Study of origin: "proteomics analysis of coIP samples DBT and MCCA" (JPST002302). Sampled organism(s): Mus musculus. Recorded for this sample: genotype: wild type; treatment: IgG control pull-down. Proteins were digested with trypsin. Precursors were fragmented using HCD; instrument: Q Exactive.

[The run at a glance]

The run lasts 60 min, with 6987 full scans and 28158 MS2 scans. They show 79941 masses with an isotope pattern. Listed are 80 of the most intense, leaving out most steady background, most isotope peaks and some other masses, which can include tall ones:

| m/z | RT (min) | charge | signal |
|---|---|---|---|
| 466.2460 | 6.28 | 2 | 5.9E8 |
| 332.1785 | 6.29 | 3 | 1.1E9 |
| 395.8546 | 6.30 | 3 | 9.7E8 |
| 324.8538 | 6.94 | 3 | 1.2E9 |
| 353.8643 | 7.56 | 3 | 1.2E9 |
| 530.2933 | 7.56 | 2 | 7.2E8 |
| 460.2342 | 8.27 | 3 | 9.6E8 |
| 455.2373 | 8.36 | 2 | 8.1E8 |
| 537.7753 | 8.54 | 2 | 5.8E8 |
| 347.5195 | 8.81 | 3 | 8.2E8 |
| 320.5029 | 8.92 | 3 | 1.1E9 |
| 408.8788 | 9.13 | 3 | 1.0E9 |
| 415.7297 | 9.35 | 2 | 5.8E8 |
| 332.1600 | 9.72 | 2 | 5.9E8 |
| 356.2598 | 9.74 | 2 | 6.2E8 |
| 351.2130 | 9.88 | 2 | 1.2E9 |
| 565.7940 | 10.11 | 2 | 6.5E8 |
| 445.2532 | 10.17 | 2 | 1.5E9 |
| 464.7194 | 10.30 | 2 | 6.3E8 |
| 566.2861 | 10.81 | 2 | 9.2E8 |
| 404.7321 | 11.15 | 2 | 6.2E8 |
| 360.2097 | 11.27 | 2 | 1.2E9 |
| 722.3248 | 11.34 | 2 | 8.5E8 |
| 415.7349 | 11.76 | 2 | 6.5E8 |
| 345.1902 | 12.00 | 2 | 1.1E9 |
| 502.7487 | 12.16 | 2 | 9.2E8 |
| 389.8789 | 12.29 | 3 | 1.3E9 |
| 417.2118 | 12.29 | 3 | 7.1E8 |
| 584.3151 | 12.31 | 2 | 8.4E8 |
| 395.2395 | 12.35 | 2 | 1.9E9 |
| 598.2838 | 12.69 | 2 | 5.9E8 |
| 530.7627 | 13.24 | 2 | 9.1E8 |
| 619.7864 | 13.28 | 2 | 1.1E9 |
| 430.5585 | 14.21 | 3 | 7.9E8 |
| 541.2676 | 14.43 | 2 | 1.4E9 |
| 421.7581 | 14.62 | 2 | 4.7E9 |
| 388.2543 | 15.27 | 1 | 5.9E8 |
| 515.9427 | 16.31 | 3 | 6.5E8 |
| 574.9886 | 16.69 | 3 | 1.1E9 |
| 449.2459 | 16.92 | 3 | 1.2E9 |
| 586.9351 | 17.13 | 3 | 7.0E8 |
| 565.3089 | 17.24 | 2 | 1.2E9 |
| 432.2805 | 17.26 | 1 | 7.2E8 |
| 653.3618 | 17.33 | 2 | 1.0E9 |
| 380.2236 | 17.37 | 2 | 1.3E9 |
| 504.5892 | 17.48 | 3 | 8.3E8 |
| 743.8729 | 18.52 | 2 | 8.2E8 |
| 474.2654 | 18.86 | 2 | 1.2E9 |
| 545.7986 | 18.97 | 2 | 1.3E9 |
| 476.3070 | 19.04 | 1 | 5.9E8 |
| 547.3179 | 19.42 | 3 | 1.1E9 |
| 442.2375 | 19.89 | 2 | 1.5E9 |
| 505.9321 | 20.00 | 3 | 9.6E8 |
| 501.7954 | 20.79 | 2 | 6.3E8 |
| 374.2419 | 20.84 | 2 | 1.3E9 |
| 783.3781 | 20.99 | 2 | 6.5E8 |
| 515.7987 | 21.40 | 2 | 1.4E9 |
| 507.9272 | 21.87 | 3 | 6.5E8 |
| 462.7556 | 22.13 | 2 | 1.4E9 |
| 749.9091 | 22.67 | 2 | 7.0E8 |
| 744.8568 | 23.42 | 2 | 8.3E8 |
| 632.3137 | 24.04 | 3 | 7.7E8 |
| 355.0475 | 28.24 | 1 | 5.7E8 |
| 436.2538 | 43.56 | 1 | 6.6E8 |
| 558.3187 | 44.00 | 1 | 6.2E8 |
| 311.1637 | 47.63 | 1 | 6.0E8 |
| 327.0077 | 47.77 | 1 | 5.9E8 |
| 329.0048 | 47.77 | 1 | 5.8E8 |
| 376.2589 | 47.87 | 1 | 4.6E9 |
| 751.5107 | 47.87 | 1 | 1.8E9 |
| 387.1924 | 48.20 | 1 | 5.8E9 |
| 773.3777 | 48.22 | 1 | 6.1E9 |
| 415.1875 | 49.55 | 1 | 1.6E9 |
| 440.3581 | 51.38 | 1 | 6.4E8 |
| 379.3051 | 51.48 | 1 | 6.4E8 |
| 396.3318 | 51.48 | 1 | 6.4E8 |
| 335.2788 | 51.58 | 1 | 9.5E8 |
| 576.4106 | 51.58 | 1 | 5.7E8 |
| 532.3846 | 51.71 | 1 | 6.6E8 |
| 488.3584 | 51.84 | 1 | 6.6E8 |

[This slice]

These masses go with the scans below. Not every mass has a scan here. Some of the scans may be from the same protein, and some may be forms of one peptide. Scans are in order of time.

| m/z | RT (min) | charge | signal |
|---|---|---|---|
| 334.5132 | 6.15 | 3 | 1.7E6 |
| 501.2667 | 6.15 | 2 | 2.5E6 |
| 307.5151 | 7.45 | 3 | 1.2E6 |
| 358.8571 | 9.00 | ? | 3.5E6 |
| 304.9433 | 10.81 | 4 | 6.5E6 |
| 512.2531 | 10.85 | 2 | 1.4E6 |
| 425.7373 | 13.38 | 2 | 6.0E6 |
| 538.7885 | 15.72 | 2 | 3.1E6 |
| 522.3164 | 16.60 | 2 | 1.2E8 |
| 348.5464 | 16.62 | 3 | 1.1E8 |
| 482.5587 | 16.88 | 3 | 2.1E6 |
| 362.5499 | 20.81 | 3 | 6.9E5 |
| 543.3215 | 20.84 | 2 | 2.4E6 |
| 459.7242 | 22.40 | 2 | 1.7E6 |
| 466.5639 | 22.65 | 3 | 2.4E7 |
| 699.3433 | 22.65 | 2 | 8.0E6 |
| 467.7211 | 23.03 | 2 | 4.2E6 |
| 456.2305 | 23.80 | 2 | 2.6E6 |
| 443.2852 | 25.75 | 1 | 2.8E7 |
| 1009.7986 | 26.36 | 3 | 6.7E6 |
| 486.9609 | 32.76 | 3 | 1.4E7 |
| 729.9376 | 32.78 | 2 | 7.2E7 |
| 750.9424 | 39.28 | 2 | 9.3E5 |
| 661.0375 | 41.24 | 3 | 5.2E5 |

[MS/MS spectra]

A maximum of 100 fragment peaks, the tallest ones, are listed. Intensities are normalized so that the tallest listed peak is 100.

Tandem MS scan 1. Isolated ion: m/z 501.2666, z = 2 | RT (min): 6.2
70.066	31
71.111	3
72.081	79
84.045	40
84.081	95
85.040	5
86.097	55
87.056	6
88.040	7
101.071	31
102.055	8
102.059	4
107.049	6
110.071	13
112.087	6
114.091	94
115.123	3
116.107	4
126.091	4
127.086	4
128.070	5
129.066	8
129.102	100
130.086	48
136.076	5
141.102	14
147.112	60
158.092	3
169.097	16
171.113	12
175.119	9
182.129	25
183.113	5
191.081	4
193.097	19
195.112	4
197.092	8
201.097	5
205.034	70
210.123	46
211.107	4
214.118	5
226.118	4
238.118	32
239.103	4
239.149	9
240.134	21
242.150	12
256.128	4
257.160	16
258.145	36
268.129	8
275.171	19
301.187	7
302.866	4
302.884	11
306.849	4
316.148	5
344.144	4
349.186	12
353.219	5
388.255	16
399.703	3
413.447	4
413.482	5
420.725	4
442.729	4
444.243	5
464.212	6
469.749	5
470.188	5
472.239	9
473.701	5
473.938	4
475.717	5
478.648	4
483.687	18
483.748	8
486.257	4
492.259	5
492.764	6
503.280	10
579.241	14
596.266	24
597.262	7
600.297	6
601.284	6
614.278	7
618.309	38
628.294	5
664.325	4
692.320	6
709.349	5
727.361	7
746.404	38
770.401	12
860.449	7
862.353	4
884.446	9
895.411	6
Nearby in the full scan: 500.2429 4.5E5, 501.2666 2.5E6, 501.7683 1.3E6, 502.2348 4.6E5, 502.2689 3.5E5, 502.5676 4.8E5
Proposed sequence: [+42.0106]-VNKDDIQK, probability 90%
Protein: Myosin-9 (Myh9, Q8VDD5) (or a close relative)
Fragment ions:
129.10 → y1-18
84.08 → imm(K-17)
114.09 → a1
72.08 → imm(V)
147.11 → y1
86.10 → imm(L/I)
130.09 → y1-17
84.05 → imm(Q-17)
746.40 → y6
618.31 → y5
258.15 → y2-17
238.12 → b2-18
101.07 → imm(Q)
596.27 → b5-18
275.17 → y2
257.16 → y2-18
388.26 → y3
242.15 → int IQ
503.28 → y4
472.24 → int KDDI
614.28 → b5
727.36 → b6
860.45 → y7
88.04 → imm(D)
600.30 → y5-18
601.28 → y5-17
87.06 → imm(N)
709.35 → b6-18
492.26 → precursor-18^2+
239.10 → b2-17
256.13 → b2
344.14 → int DDI
486.26 → y4-17

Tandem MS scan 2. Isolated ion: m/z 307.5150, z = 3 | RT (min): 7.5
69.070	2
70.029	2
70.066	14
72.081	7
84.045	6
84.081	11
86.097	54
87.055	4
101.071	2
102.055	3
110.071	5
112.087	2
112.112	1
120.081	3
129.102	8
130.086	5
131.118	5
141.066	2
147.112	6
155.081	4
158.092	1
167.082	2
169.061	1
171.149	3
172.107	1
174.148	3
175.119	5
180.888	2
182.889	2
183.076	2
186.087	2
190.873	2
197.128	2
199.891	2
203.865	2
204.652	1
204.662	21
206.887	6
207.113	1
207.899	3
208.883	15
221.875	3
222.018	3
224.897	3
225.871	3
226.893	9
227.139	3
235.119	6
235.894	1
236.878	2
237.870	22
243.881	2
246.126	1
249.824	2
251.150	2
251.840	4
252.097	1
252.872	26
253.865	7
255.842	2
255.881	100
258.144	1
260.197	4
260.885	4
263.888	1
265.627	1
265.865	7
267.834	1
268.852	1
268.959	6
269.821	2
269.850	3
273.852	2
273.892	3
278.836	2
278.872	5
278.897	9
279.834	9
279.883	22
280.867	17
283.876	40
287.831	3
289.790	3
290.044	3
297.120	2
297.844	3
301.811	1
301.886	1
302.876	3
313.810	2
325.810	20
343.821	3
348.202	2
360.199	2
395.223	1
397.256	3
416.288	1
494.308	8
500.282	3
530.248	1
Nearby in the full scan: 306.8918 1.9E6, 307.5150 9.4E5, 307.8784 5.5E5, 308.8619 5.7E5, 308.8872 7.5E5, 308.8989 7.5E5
Proposed sequence: LQANPHLK, probability 90%
Protein: Aminoacylase-1 (Acy1, Q99JW2)
Fragment ions:
86.10 → imm(L/I)
70.07 → imm(P)
84.08 → imm(K-17)
129.10 → y1-18
494.31 → y4
84.05 → imm(Q-17)
147.11 → y1
110.07 → imm(H)
130.09 → y1-17
87.06 → imm(N)
260.20 → y2
397.26 → y3
101.07 → imm(Q)
269.82 → y7^3+

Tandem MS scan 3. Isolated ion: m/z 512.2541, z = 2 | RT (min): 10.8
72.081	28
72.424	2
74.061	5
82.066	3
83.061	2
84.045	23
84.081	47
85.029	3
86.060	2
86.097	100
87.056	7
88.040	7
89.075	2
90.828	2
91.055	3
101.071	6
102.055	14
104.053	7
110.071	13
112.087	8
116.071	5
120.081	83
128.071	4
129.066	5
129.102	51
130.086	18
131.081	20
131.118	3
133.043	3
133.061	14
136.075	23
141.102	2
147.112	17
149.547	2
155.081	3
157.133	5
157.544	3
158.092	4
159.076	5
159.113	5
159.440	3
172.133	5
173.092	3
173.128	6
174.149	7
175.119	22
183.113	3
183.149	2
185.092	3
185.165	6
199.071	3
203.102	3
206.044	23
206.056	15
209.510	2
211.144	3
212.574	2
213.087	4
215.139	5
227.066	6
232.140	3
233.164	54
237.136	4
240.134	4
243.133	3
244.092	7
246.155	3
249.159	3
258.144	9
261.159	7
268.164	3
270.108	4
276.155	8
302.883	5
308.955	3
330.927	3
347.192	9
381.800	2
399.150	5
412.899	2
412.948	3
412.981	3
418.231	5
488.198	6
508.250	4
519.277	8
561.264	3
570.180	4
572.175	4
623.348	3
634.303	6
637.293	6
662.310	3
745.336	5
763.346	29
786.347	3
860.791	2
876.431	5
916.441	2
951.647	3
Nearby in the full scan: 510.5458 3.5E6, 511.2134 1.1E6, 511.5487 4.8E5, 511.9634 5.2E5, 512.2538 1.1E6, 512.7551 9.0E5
Proposed sequence: FIEDTAAEK, probability 99%
Protein: Aminoacylase-1 (Acy1, Q99JW2)
Fragment ions:
86.10 → imm(L/I)
120.08 → imm(F)
233.16 → a2
129.10 → y1-18
84.08 → imm(K-17)
763.35 → y7
84.05 → imm(E-18)
130.09 → y1-17
147.11 → y1
102.06 → imm(E)
347.19 → y3
258.14 → y2-18
276.16 → y2
519.28 → y5
261.16 → b2
88.04 → imm(D)
634.30 → y6
74.06 → imm(T)
876.43 → y8
745.34 → y7-18
418.23 → y4

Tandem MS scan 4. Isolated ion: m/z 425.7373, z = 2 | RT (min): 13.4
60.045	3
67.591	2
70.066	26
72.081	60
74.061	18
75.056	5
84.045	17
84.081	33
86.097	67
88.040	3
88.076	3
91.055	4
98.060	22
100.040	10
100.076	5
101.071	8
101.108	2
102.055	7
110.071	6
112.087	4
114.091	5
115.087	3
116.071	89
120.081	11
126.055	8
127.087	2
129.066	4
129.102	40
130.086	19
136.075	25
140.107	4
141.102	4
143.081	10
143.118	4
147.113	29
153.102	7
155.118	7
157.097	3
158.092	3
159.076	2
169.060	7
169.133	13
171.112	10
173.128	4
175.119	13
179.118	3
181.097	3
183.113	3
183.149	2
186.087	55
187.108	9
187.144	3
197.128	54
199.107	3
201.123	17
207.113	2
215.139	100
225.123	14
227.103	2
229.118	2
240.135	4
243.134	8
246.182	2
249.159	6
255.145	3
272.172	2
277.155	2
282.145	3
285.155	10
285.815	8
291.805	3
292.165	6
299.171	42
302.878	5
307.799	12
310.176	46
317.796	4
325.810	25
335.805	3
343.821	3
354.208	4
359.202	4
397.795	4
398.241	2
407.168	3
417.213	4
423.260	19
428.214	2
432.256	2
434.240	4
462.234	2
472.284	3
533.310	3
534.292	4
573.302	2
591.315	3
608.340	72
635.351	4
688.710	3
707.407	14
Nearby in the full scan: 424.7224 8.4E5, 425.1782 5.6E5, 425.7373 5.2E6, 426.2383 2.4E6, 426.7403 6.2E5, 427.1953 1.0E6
Proposed sequence: [+42.0106]-TVGQLYK, probability 90%
Protein: Myosin-9 (Myh9, Q8VDD5) (or a close relative)
Fragment ions:
215.14 → a2
116.07 → a1
608.34 → y5
86.10 → imm(L/I)
72.08 → imm(V)
186.09 → int GQ
310.18 → y2
299.17 → int GQL
129.10 → y1-18
84.08 → imm(K-17)
147.11 → y1
136.08 → imm(Y)
423.26 → y3
130.09 → y1-17
74.06 → imm(T)
84.05 → imm(Q-17)
707.41 → y6
225.12 → b2-18
285.16 → int VGQ
243.13 → b2
101.07 → imm(Q)
249.16 → int LY-28
292.17 → y2-18
534.29 → y4-17
354.21 → y6^2+
591.32 → y5-17
282.15 → b3-18
158.09 → int GQ-28
157.10 → int VG
533.31 → y4-18
398.24 → int VGQL
277.16 → int LY
428.21 → b4
101.11 → imm(K)
462.23 → int GQLY

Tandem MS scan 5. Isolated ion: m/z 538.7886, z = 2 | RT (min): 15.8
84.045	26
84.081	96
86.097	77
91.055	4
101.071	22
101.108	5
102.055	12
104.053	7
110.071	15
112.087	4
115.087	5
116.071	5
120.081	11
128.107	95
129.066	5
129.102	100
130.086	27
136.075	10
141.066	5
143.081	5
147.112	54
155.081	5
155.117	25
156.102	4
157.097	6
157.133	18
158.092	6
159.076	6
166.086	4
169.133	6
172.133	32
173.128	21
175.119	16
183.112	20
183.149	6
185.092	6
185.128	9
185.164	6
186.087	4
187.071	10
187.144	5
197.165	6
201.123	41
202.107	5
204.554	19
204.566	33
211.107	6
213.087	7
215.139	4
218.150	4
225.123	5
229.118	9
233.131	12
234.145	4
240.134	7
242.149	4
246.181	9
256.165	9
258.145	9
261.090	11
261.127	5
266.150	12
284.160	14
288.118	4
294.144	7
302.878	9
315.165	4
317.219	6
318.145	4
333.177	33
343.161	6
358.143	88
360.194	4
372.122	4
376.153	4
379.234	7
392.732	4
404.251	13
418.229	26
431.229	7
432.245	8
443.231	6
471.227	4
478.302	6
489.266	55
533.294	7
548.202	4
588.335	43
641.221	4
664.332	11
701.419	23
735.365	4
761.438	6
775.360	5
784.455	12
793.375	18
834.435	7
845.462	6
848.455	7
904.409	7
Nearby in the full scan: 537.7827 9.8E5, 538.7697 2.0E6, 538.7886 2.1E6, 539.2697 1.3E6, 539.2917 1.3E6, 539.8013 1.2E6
Proposed sequence: EVM[+15.9949]IVGVGEK, probability 99%
Protein: ATP synthase F(1) complex subunit gamma, mitochondrial (Atp5f1c, Q91VR2)
Fragment ions:
129.10 → y1-18
84.08 → imm(K-17)
358.14 → b3-18
86.10 → imm(L/I)
489.27 → y5
147.11 → y1
588.34 → y6
201.12 → a2
333.18 → y3
130.09 → y1-17
84.05 → imm(E-18)
701.42 → y7
784.46 → y8-64
102.06 → a1
229.12 → b2
258.15 → y2-18
256.17 → int VGV
432.25 → y4
104.05 → imm(M)
848.46 → y8
211.11 → b2-18
343.16 → int GVGE
101.11 → imm(K)
360.19 → int VM[+15.9949]I
471.23 → b4-18
315.17 → y3-18
376.15 → b3

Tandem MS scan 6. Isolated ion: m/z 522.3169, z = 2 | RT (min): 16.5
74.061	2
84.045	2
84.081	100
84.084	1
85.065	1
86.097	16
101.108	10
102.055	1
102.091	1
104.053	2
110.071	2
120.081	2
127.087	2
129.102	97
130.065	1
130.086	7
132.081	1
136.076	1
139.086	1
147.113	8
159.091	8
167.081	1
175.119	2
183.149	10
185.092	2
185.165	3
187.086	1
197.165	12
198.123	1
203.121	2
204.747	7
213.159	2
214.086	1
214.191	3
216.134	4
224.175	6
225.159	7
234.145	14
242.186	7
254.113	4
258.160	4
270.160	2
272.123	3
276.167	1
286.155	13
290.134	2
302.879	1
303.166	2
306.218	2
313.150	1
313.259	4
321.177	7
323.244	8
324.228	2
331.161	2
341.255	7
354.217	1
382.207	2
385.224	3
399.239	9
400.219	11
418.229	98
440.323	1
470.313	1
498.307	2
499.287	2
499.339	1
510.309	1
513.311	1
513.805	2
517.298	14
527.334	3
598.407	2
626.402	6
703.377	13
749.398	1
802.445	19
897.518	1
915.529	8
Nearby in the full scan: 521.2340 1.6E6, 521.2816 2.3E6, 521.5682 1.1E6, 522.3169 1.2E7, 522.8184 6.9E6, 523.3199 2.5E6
Proposed sequence: KLVWVPSSK, probability 99%
Protein: Myosin-9 (Myh9, Q8VDD5)
Fragment ions:
84.08 → imm(K-17)
418.23 → y4
129.10 → y1-18
802.45 → y7
86.10 → imm(L/I)
517.30 → y5
234.15 → y2
703.38 → y6
286.16 → int VW
400.22 → y4-18
101.11 → a1
399.24 → int LVW
323.24 → b3-18
147.11 → y1
159.09 → imm(W)
915.53 → y8
242.19 → b2
341.26 → b3
225.16 → b2-17
130.09 → y1-17
321.18 → y3
626.40 → b5
224.18 → b2-18
258.16 → int VW-28
216.13 → y2-18
313.26 → a3
254.11 → int PSS-18
385.22 → int VWV
185.17 → int LV-28
214.19 → a2
272.12 → int PSS
527.33 → b4
598.41 → a5
185.09 → int PS
324.23 → b3-17
498.31 → int LVWV
213.16 → int LV
303.17 → y3-18
499.29 → y5-18
513.81 → precursor-17^2+
167.08 → int PS-18
510.31 → b4-17
499.34 → a4
897.52 → b8
513.31 → precursor-18^2+

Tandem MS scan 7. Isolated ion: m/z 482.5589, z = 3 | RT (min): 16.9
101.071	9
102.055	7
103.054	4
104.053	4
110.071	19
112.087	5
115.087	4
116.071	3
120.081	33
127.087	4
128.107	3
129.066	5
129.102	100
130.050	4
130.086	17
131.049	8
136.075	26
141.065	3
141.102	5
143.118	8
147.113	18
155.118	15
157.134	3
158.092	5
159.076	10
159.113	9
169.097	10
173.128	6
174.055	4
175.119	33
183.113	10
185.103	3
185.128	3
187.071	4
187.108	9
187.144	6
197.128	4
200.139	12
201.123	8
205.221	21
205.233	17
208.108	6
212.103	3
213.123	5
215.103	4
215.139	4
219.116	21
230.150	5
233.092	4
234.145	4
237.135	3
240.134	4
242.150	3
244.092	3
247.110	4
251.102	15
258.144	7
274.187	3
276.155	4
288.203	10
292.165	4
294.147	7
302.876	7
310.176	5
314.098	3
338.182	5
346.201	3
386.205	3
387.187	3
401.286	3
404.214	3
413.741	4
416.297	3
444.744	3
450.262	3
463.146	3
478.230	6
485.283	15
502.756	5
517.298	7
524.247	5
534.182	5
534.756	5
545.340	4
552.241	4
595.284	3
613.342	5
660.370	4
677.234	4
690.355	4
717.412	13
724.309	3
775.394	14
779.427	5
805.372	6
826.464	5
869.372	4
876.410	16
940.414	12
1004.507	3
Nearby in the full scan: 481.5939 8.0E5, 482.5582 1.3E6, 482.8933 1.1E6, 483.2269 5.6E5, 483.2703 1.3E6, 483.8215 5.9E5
Proposed sequence: VDYKADEW[+31.9898]LM[+15.9949]K, probability 35%; else something else, probability 65%
Protein: Myosin-9 (Myh9, Q8VDD5) (or a close relative), if the peptide is right
Fragment ions:
129.10 → y1-18
136.08 → imm(Y)
147.11 → y1
130.09 → y1-17
876.41 → y7-64
940.41 → y7
187.11 → a2
102.06 → imm(E)
294.15 → y2
805.37 → y6-64
502.76 → y8-64^2+
230.15 → y2-64
534.76 → y8^2+
104.05 → imm(M)
869.37 → y6
215.10 → b2
1004.51 → y8-64

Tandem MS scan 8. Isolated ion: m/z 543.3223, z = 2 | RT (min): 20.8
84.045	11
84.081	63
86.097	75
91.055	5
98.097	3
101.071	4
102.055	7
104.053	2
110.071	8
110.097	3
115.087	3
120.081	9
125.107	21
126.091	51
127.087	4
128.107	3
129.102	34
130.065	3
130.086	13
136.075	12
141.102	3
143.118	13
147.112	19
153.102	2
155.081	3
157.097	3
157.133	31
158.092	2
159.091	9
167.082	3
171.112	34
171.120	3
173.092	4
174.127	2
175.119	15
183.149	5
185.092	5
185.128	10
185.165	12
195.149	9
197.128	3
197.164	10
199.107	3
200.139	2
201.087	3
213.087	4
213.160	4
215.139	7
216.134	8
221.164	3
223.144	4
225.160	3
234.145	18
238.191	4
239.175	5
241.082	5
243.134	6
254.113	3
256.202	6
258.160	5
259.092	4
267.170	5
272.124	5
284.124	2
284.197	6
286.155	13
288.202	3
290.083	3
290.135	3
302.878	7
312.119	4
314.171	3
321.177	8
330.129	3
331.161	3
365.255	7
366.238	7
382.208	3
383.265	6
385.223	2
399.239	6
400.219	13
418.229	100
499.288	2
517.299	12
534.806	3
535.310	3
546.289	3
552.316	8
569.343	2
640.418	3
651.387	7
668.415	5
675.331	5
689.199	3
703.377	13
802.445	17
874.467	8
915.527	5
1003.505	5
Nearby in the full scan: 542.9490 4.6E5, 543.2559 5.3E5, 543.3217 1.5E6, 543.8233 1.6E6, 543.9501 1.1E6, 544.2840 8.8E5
Relative to scan 6, this peptide measures about 42.01 Da heavier. Shared peaks include that scan's y1, y2, y3, y4, y5, y6, y7 and y8. Moved by the same mass: that scan's b2 to 284.20, b3 to 383.27, b4 to 569.34, b5 to 668.42.
Proposed sequence: [+42.0106]-KLVWVPSSK, probability 90%
Protein: Myosin-9 (Myh9, Q8VDD5)
Fragment ions:
418.23 → y4
86.10 → imm(L/I)
84.08 → imm(K-17)
171.11 → b1
129.10 → y1-18
147.11 → y1
234.15 → y2
802.45 → y7
286.16 → int VW
400.22 → y4-18
143.12 → a1
703.38 → y6
130.09 → y1-17
517.30 → y5
185.17 → int LV-28
159.09 → imm(W)
321.18 → y3
552.32 → b4-17
216.13 → y2-18
365.26 → b3-18
366.24 → b3-17
651.39 → b5-17
399.24 → int LVW
256.20 → a2
383.27 → b3
284.20 → b2
272.12 → int PSS
185.09 → int PS
267.17 → b2-17
258.16 → int VW-28
915.53 → y8
668.42 → b5
213.16 → int LV
254.11 → int PSS-18
535.31 → precursor-17^2+ iso1
167.08 → int PS-18
534.81 → precursor-17^2+
197.13 → int VP
640.42 → a5
157.10 → int PS-28
499.29 → y5-18
385.22 → int VWV
569.34 → b4

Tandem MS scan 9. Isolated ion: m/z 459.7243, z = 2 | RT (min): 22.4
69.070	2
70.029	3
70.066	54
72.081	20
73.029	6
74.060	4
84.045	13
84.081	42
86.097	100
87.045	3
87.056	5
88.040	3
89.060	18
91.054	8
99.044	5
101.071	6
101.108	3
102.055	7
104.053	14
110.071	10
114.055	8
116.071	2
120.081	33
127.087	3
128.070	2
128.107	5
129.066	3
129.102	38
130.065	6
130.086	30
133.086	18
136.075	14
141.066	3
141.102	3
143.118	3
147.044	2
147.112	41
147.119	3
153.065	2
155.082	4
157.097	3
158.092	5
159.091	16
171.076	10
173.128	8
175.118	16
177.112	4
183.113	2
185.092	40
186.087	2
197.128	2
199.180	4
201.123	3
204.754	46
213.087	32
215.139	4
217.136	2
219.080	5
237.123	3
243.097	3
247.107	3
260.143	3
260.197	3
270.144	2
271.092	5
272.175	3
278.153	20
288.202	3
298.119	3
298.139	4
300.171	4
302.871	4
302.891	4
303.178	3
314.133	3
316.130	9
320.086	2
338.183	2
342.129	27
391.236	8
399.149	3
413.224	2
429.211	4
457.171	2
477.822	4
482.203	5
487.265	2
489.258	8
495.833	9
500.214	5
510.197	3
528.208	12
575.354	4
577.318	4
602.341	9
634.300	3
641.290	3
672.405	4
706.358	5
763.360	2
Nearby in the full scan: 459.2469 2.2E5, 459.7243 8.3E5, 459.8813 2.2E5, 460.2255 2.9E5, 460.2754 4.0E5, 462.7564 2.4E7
Proposed sequence: [+26.0157]-ADEWLMK, probability 85%; else something else, probability 15%
Protein: Myosin-9 (Myh9, Q8VDD5) (or a close relative)
Fragment ions:
86.10 → imm(L/I)
70.07 → a1
84.08 → imm(K-17)
147.11 → y1
185.09 → a2
129.10 → y1-18
213.09 → b2
130.09 → y1-17
342.13 → b3
278.15 → y2
159.09 → imm(W)
104.05 → imm(M)
84.05 → imm(E-18)
528.21 → b4
316.13 → int EW
391.24 → y3
102.06 → imm(E)
706.36 → y5
500.21 → a4
300.17 → int WL
577.32 → y4
429.21 → int EWL
260.14 → y2-18
272.18 → int WL-28
88.04 → imm(D)
641.29 → b5
298.12 → int EW-18
314.13 → a3
101.11 → imm(K)
510.20 → b4-18

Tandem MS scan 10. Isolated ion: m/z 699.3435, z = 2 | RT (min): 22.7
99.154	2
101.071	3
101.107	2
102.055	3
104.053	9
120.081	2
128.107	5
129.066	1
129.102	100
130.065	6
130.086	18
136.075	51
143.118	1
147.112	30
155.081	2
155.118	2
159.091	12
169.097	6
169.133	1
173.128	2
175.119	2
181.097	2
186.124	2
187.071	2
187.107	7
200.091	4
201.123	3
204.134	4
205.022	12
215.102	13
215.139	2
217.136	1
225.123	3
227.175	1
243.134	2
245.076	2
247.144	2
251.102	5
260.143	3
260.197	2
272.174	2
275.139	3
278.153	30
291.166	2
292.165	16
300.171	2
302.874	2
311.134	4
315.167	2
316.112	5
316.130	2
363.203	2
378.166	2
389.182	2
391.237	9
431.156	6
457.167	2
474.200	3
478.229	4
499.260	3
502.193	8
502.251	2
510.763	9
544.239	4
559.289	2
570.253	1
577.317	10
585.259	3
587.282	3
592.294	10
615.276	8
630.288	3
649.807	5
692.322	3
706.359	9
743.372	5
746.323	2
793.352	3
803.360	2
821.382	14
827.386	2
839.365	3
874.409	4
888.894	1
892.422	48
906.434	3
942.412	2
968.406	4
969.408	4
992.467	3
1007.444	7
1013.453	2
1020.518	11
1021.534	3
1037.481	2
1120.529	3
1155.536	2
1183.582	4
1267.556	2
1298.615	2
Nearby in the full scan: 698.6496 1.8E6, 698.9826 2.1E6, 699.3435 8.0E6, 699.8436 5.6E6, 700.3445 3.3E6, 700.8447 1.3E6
Compared with scan 9, the neutral mass is about 479.24 Da heavier. Shared peaks include scan 9's y1, y2, y3, y4 and y5. Moved by the same mass: that scan's b2 to 692.32 (b6 here), b4 to 1007.44 (b8 here), b5 to 1120.53 (b9 here).
Proposed sequence: VDYKADEWLMK, probability 99%
Protein: Myosin-9 (Myh9, Q8VDD5) (or a close relative)
Fragment ions:
129.10 → y1-18
136.08 → imm(Y)
892.42 → y7
278.15 → y2
147.11 → y1
130.09 → y1-17
292.17 → int YK
215.10 → b2
159.09 → imm(W)
1020.52 → y8
577.32 → y4
592.29 → y9^2+
706.36 → y5
104.05 → imm(M)
510.76 → y8^2+
391.24 → y3
502.19 → int ADEW
187.11 → a2
1007.44 → b8
431.16 → int DEW
649.81 → y10^2+
316.11 → int ADE
1183.58 → y9
544.24 → int DEWL
874.41 → y7-18
478.23 → int DYKA
102.06 → imm(E)
692.32 → b6
260.14 → y2-18
1120.53 → b9
245.08 → int DE
300.17 → int WL
378.17 → b3
187.07 → int AD
559.29 → b5-18
272.17 → int WL-28
315.17 → int KAD
1298.62 → y10
363.20 → int YKA
316.13 → int EW
502.25 → y8-17^2+
101.11 → imm(K)
803.36 → b7-18

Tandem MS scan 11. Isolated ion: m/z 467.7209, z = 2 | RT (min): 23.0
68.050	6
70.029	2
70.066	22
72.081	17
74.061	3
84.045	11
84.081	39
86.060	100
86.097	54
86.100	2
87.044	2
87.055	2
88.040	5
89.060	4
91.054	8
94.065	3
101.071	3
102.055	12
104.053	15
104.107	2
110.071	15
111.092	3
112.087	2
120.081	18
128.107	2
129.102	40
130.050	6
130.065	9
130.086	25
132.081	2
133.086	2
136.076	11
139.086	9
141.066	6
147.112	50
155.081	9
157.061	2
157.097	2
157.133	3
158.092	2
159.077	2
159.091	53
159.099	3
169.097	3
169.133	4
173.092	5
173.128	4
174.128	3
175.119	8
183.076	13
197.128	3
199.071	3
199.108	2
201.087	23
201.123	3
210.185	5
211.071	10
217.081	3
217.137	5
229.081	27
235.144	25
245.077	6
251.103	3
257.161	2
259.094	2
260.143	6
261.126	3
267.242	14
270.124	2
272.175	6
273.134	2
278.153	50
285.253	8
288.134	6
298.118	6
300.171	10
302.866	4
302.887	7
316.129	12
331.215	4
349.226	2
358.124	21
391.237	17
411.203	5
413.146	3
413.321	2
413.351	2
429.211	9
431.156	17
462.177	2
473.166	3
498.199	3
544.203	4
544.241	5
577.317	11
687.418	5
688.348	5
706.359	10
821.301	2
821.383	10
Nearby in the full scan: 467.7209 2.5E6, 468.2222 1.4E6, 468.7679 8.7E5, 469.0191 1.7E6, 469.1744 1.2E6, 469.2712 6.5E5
Against scan 9, this peptide measures about 15.99 Da heavier. Recurring here: that scan's y1, y2, y3, y4 and y5. Shifted by that mass: that scan's b2 to 229.08, b3 to 358.12, b4 to 544.20.
Proposed sequence: [+42.0106]-ADEWLMK, probability 90%
Protein: Myosin-9 (Myh9, Q8VDD5) (or a close relative)
Fragment ions:
86.06 → a1
86.10 → imm(L/I)
159.09 → imm(W)
278.15 → y2
147.11 → y1
129.10 → y1-18
84.08 → imm(K-17)
229.08 → b2
130.09 → y1-17
201.09 → a2
358.12 → b3
391.24 → y3
431.16 → int DEW
104.05 → imm(M)
102.06 → imm(E)
316.13 → int EW
577.32 → y4
84.05 → imm(E-18)
211.07 → b2-18
706.36 → y5
821.38 → y6
300.17 → int WL
429.21 → int EWL
288.13 → int EW-28
272.18 → int WL-28
245.08 → int DE
260.14 → y2-18
298.12 → int EW-18
688.35 → y5-18
544.24 → int DEWL
88.04 → imm(D)
411.20 → int EWL-18
544.20 → b4
217.08 → int DE-28
261.13 → y2-17
413.15 → int DEW-18

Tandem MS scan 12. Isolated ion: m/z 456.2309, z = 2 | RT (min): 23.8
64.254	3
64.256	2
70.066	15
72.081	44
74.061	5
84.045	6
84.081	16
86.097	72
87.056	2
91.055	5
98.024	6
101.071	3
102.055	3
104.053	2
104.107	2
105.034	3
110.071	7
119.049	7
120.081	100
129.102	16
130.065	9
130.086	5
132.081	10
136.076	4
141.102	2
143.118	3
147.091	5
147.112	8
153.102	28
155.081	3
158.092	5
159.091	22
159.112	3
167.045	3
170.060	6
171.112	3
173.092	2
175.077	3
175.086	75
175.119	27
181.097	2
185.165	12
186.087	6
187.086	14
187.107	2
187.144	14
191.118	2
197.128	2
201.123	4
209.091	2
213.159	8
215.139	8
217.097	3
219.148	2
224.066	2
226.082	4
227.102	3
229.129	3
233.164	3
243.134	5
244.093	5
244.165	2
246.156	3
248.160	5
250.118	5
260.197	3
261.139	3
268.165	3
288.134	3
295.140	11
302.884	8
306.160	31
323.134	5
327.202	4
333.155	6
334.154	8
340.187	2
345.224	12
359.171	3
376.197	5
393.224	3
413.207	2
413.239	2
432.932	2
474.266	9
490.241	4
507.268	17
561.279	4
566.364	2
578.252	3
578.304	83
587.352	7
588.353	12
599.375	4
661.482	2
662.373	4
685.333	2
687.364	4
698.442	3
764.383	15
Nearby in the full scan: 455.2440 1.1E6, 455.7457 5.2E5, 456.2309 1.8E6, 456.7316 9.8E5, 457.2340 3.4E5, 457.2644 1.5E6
Proposed sequence: FWANFAR, probability 99%
Protein: Carboxylesterase 1D (Ces1d, Q8VCT4) (or a close relative)
Fragment ions:
120.08 → imm(F)
578.30 → y5
306.16 → a2
175.12 → y1
159.09 → imm(W)
507.27 → y4
764.38 → y6
334.15 → b2
333.16 → int ANF
376.20 → y3-17
158.09 → y1-17
561.28 → y5-17
490.24 → y4-17
229.13 → y2-17
393.22 → y3
246.16 → y2
87.06 → imm(N)

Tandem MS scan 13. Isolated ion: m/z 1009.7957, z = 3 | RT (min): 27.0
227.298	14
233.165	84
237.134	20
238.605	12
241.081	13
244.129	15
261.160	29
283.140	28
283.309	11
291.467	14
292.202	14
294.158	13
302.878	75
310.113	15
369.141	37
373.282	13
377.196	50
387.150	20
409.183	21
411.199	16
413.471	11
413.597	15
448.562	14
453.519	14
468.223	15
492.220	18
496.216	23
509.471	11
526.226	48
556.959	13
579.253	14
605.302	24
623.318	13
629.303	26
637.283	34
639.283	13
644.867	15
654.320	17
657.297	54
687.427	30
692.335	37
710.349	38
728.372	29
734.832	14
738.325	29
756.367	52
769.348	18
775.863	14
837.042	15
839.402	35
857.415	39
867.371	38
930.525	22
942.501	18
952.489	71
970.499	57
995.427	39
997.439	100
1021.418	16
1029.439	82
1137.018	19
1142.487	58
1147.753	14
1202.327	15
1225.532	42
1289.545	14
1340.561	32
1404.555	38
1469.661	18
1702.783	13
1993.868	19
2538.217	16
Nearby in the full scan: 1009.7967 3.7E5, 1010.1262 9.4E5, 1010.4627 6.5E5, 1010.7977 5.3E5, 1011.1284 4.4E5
Proposed sequence: FLSN[+0.9840]GHVTIPGQQDKDM[+15.9949]FQETMEAMR, probability 90%
Protein: Myosin-9 (Myh9, Q8VDD5)
Fragment ions:
997.44 → y17-64^2+
233.17 → a2
1029.44 → y17^2+
952.49 → b9-18
1142.49 → y9
970.50 → b9
657.30 → b6
756.37 → b7
377.20 → y3
526.23 → int PGQQD
1225.53 → y10-64
857.42 → b8
995.43 → y8
867.37 → y7
1404.56 → y11
839.40 → b8-18
637.28 → y5
1340.56 → y11-64
728.37 → a7
261.16 → b2
738.33 → y6
283.14 → int PGQ
629.30 → a6
409.18 → int N[+0.9840]GHV
237.13 → int HV
1137.02 → b20-17^2+
1993.87 → y17-64
942.50 → a9
654.32 → int PGQQDK
411.20 → int PGQQ
244.13 → int DK
310.11 → int N[+0.9840]GH
1289.55 → y10
639.28 → b6-18
294.16 → int GHV

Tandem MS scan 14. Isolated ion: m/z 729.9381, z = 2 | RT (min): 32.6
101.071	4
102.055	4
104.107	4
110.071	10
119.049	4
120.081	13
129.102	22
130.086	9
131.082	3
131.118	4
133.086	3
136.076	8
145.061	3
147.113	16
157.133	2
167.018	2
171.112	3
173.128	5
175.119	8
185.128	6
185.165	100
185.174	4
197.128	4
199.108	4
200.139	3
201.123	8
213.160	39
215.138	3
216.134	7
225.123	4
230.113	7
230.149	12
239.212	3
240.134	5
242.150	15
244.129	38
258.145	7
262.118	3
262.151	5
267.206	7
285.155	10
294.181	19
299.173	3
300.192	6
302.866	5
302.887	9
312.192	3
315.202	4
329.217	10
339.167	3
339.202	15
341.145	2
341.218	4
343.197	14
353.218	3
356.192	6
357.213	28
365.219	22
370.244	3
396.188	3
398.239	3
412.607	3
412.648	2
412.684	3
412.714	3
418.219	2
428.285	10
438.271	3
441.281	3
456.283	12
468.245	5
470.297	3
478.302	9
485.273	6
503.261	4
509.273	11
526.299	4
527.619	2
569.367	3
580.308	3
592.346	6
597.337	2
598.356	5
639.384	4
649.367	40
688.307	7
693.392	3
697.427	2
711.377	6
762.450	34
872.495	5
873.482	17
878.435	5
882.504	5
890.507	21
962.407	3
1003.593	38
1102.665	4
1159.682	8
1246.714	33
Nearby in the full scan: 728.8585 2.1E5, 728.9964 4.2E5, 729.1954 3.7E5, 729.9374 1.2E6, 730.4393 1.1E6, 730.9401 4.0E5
Proposed sequence: VISGVLQLGNIAFK, probability 99%
Protein: Myosin-9 (Myh9, Q8VDD5)
Fragment ions:
185.17 → a2
649.37 → y6
213.16 → b2
1003.59 → y9
244.13 → int SGV
762.45 → y7
1246.71 → y12
357.21 → b4
365.22 → y3
129.10 → y1-18
890.51 → y8
294.18 → y2
873.48 → y8-17
147.11 → y1
242.15 → int LQ
339.20 → b4-18
120.08 → imm(F)
456.28 → b5
329.22 → a4
428.29 → a5
285.16 → int LGN
478.30 → y4
130.09 → y1-17
201.12 → int IS
1159.68 → y11
258.15 → int ISG
356.19 → int GNIA
185.13 → int IA
592.35 → y5
300.19 → b3
240.13 → int ISG-18
173.13 → int IS-28
101.07 → imm(Q)
341.22 → int VLQ
1102.67 → y10
145.06 → int SG
171.11 → int LG
299.17 → int QLG
438.27 → b5-18
569.37 → b6
398.24 → int GVLQ
157.13 → int IA-28
697.43 → b7

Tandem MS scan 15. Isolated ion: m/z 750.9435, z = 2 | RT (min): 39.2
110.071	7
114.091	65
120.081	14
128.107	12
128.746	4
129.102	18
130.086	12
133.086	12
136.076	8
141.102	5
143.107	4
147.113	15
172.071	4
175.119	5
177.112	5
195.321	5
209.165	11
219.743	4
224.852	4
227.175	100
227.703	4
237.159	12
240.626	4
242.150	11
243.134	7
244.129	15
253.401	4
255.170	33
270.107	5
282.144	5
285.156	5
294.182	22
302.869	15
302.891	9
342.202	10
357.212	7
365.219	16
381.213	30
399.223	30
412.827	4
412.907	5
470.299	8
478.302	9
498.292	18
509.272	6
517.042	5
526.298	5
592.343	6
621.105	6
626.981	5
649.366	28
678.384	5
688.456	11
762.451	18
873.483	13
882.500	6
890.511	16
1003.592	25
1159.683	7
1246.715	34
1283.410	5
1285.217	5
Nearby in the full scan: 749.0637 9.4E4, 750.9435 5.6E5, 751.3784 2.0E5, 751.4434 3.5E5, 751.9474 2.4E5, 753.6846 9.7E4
Against scan 14, the neutral mass is about 42.01 Da heavier. Shared peaks include that scan's y4, y5, y6, y7, y8, y9, y11 and y12. Shifted by that mass: scan 14's b2 to 255.17, b3 to 342.20, b4 to 399.22, b5 to 498.29.
Proposed sequence: [+42.0106]-VISGVLQLGNIAFK, probability 85%; else something else, probability 15%
Protein: Myosin-9 (Myh9, Q8VDD5)
Fragment ions:
227.18 → a2
114.09 → a1
1246.72 → y12
255.17 → b2
381.21 → b4-18
399.22 → b4
649.37 → y6
1003.59 → y9
294.18 → y2
762.45 → y7
129.10 → y1-18
498.29 → b5
890.51 → y8
365.22 → y3
147.11 → y1
244.13 → int SGV
120.08 → imm(F)
873.48 → y8-17
130.09 → y1-17
237.16 → b2-18
242.15 → int LQ
342.20 → b3
478.30 → y4
470.30 → a5
1159.68 → y11
357.21 → int ISGV
592.34 → y5
285.16 → int LGN
172.07 → int GN

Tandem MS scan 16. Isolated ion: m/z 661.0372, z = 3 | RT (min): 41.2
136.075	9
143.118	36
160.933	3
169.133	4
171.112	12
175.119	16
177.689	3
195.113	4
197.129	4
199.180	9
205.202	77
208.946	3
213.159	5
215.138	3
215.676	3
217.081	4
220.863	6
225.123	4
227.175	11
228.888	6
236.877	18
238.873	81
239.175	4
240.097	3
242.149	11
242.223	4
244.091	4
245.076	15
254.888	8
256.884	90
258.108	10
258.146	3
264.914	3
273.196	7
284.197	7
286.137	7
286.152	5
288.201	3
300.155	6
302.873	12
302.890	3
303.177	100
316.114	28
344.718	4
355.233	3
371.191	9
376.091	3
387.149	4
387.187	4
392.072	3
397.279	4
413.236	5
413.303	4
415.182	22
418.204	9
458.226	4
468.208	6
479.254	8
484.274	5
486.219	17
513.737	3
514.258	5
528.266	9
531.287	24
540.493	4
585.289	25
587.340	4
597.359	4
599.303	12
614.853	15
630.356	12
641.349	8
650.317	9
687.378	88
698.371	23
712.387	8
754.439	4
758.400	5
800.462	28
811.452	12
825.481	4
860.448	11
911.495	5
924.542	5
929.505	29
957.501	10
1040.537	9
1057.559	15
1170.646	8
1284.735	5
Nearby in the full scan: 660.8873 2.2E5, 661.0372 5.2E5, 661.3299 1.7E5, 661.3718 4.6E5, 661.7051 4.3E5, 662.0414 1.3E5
Proposed sequence: AVDEAVILLQEIGVLDQR, probability 99%
Protein: ATP-dependent RNA helicase DHX30 (Dhx30, Q99PU8)
Fragment ions:
303.18 → y2
687.38 → y6
143.12 → a2
929.51 → y8
800.46 → y7
316.11 → int DEA
585.29 → b6
531.29 → y4
698.37 → b7
415.18 → b4
486.22 → b5
175.12 → y1
245.08 → int DE
1057.56 → y9
171.11 → b2
811.45 → b8
630.36 → y5
242.15 → int LQ
227.18 → int IL
258.11 → int QE
371.19 → int LQE
199.18 → int IL-28
418.20 → y3
1040.54 → y9-17
1170.65 → y10
284.20 → int AVI
286.14 → b3
468.21 → b5-18
300.16 → int EAV
484.27 → int LLQE
924.54 → b9
514.26 → y4-17
213.16 → int VI
413.24 → int EAVI
286.15 → y2-17
911.50 → y8-18
217.08 → int DE-28
458.23 → a5
397.28 → int AVIL
244.09 → int DQ
387.19 → a4
355.23 → int LLQ
240.10 → int QE-18
258.15 → a3

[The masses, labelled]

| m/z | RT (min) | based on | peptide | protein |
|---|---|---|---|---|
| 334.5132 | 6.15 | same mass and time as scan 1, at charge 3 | [+42.0106]-VNKDDIQK | Myh9 (or a close relative) |
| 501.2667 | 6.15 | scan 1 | [+42.0106]-VNKDDIQK | Myh9 (or a close relative) |
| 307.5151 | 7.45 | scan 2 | LQANPHLK | Acy1 |
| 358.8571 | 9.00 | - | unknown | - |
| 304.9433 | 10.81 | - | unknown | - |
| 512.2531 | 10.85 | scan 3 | FIEDTAAEK | Acy1 |
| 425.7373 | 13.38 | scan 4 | [+42.0106]-TVGQLYK | Myh9 (or a close relative) |
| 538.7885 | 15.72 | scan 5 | EVM[+15.9949]IVGVGEK | Atp5f1c |
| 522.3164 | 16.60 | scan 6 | KLVWVPSSK | Myh9 |
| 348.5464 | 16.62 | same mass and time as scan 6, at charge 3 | KLVWVPSSK | Myh9 |
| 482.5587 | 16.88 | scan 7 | VDYKADEW[+31.9898]LM[+15.9949]K (only a guess) | Myh9 (or a close relative), if the peptide is right |
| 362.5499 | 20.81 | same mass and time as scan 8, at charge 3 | [+42.0106]-KLVWVPSSK | Myh9 |
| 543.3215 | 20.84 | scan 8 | [+42.0106]-KLVWVPSSK | Myh9 |
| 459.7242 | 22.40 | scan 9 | [+26.0157]-ADEWLMK | Myh9 (or a close relative) |
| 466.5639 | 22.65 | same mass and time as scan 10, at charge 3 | VDYKADEWLMK | Myh9 (or a close relative) |
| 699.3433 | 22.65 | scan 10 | VDYKADEWLMK | Myh9 (or a close relative) |
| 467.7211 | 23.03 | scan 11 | [+42.0106]-ADEWLMK | Myh9 (or a close relative) |
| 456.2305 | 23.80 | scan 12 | FWANFAR | Ces1d (or a close relative) |
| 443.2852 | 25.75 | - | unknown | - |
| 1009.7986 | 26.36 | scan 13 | FLSN[+0.9840]GHVTIPGQQDKDM[+15.9949]FQETMEAMR | Myh9 |
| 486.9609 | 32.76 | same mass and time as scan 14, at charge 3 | VISGVLQLGNIAFK | Myh9 |
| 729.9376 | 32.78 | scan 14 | VISGVLQLGNIAFK | Myh9 |
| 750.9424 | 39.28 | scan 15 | [+42.0106]-VISGVLQLGNIAFK | Myh9 |
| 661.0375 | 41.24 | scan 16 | AVDEAVILLQEIGVLDQR | Dhx30 |

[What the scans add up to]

- Scans 1, 4, 6, 8, 9, 10, 11, 13, 14 and 15: 7 peptides of Myosin-9 (Myh9, Q8VDD5). These scans cover residues 30-38, 67-74, 302-327, 342-355, 577-587 and 645-651 of its 1960 residues. 4 of the peptides could also come from a close relative. Scan 7 may belong here too.
- Scans 2 and 3: 2 peptides of Aminoacylase-1 (Acy1, Q99JW2). These scans cover residues 210-218 and 237-244 of its 408 residues.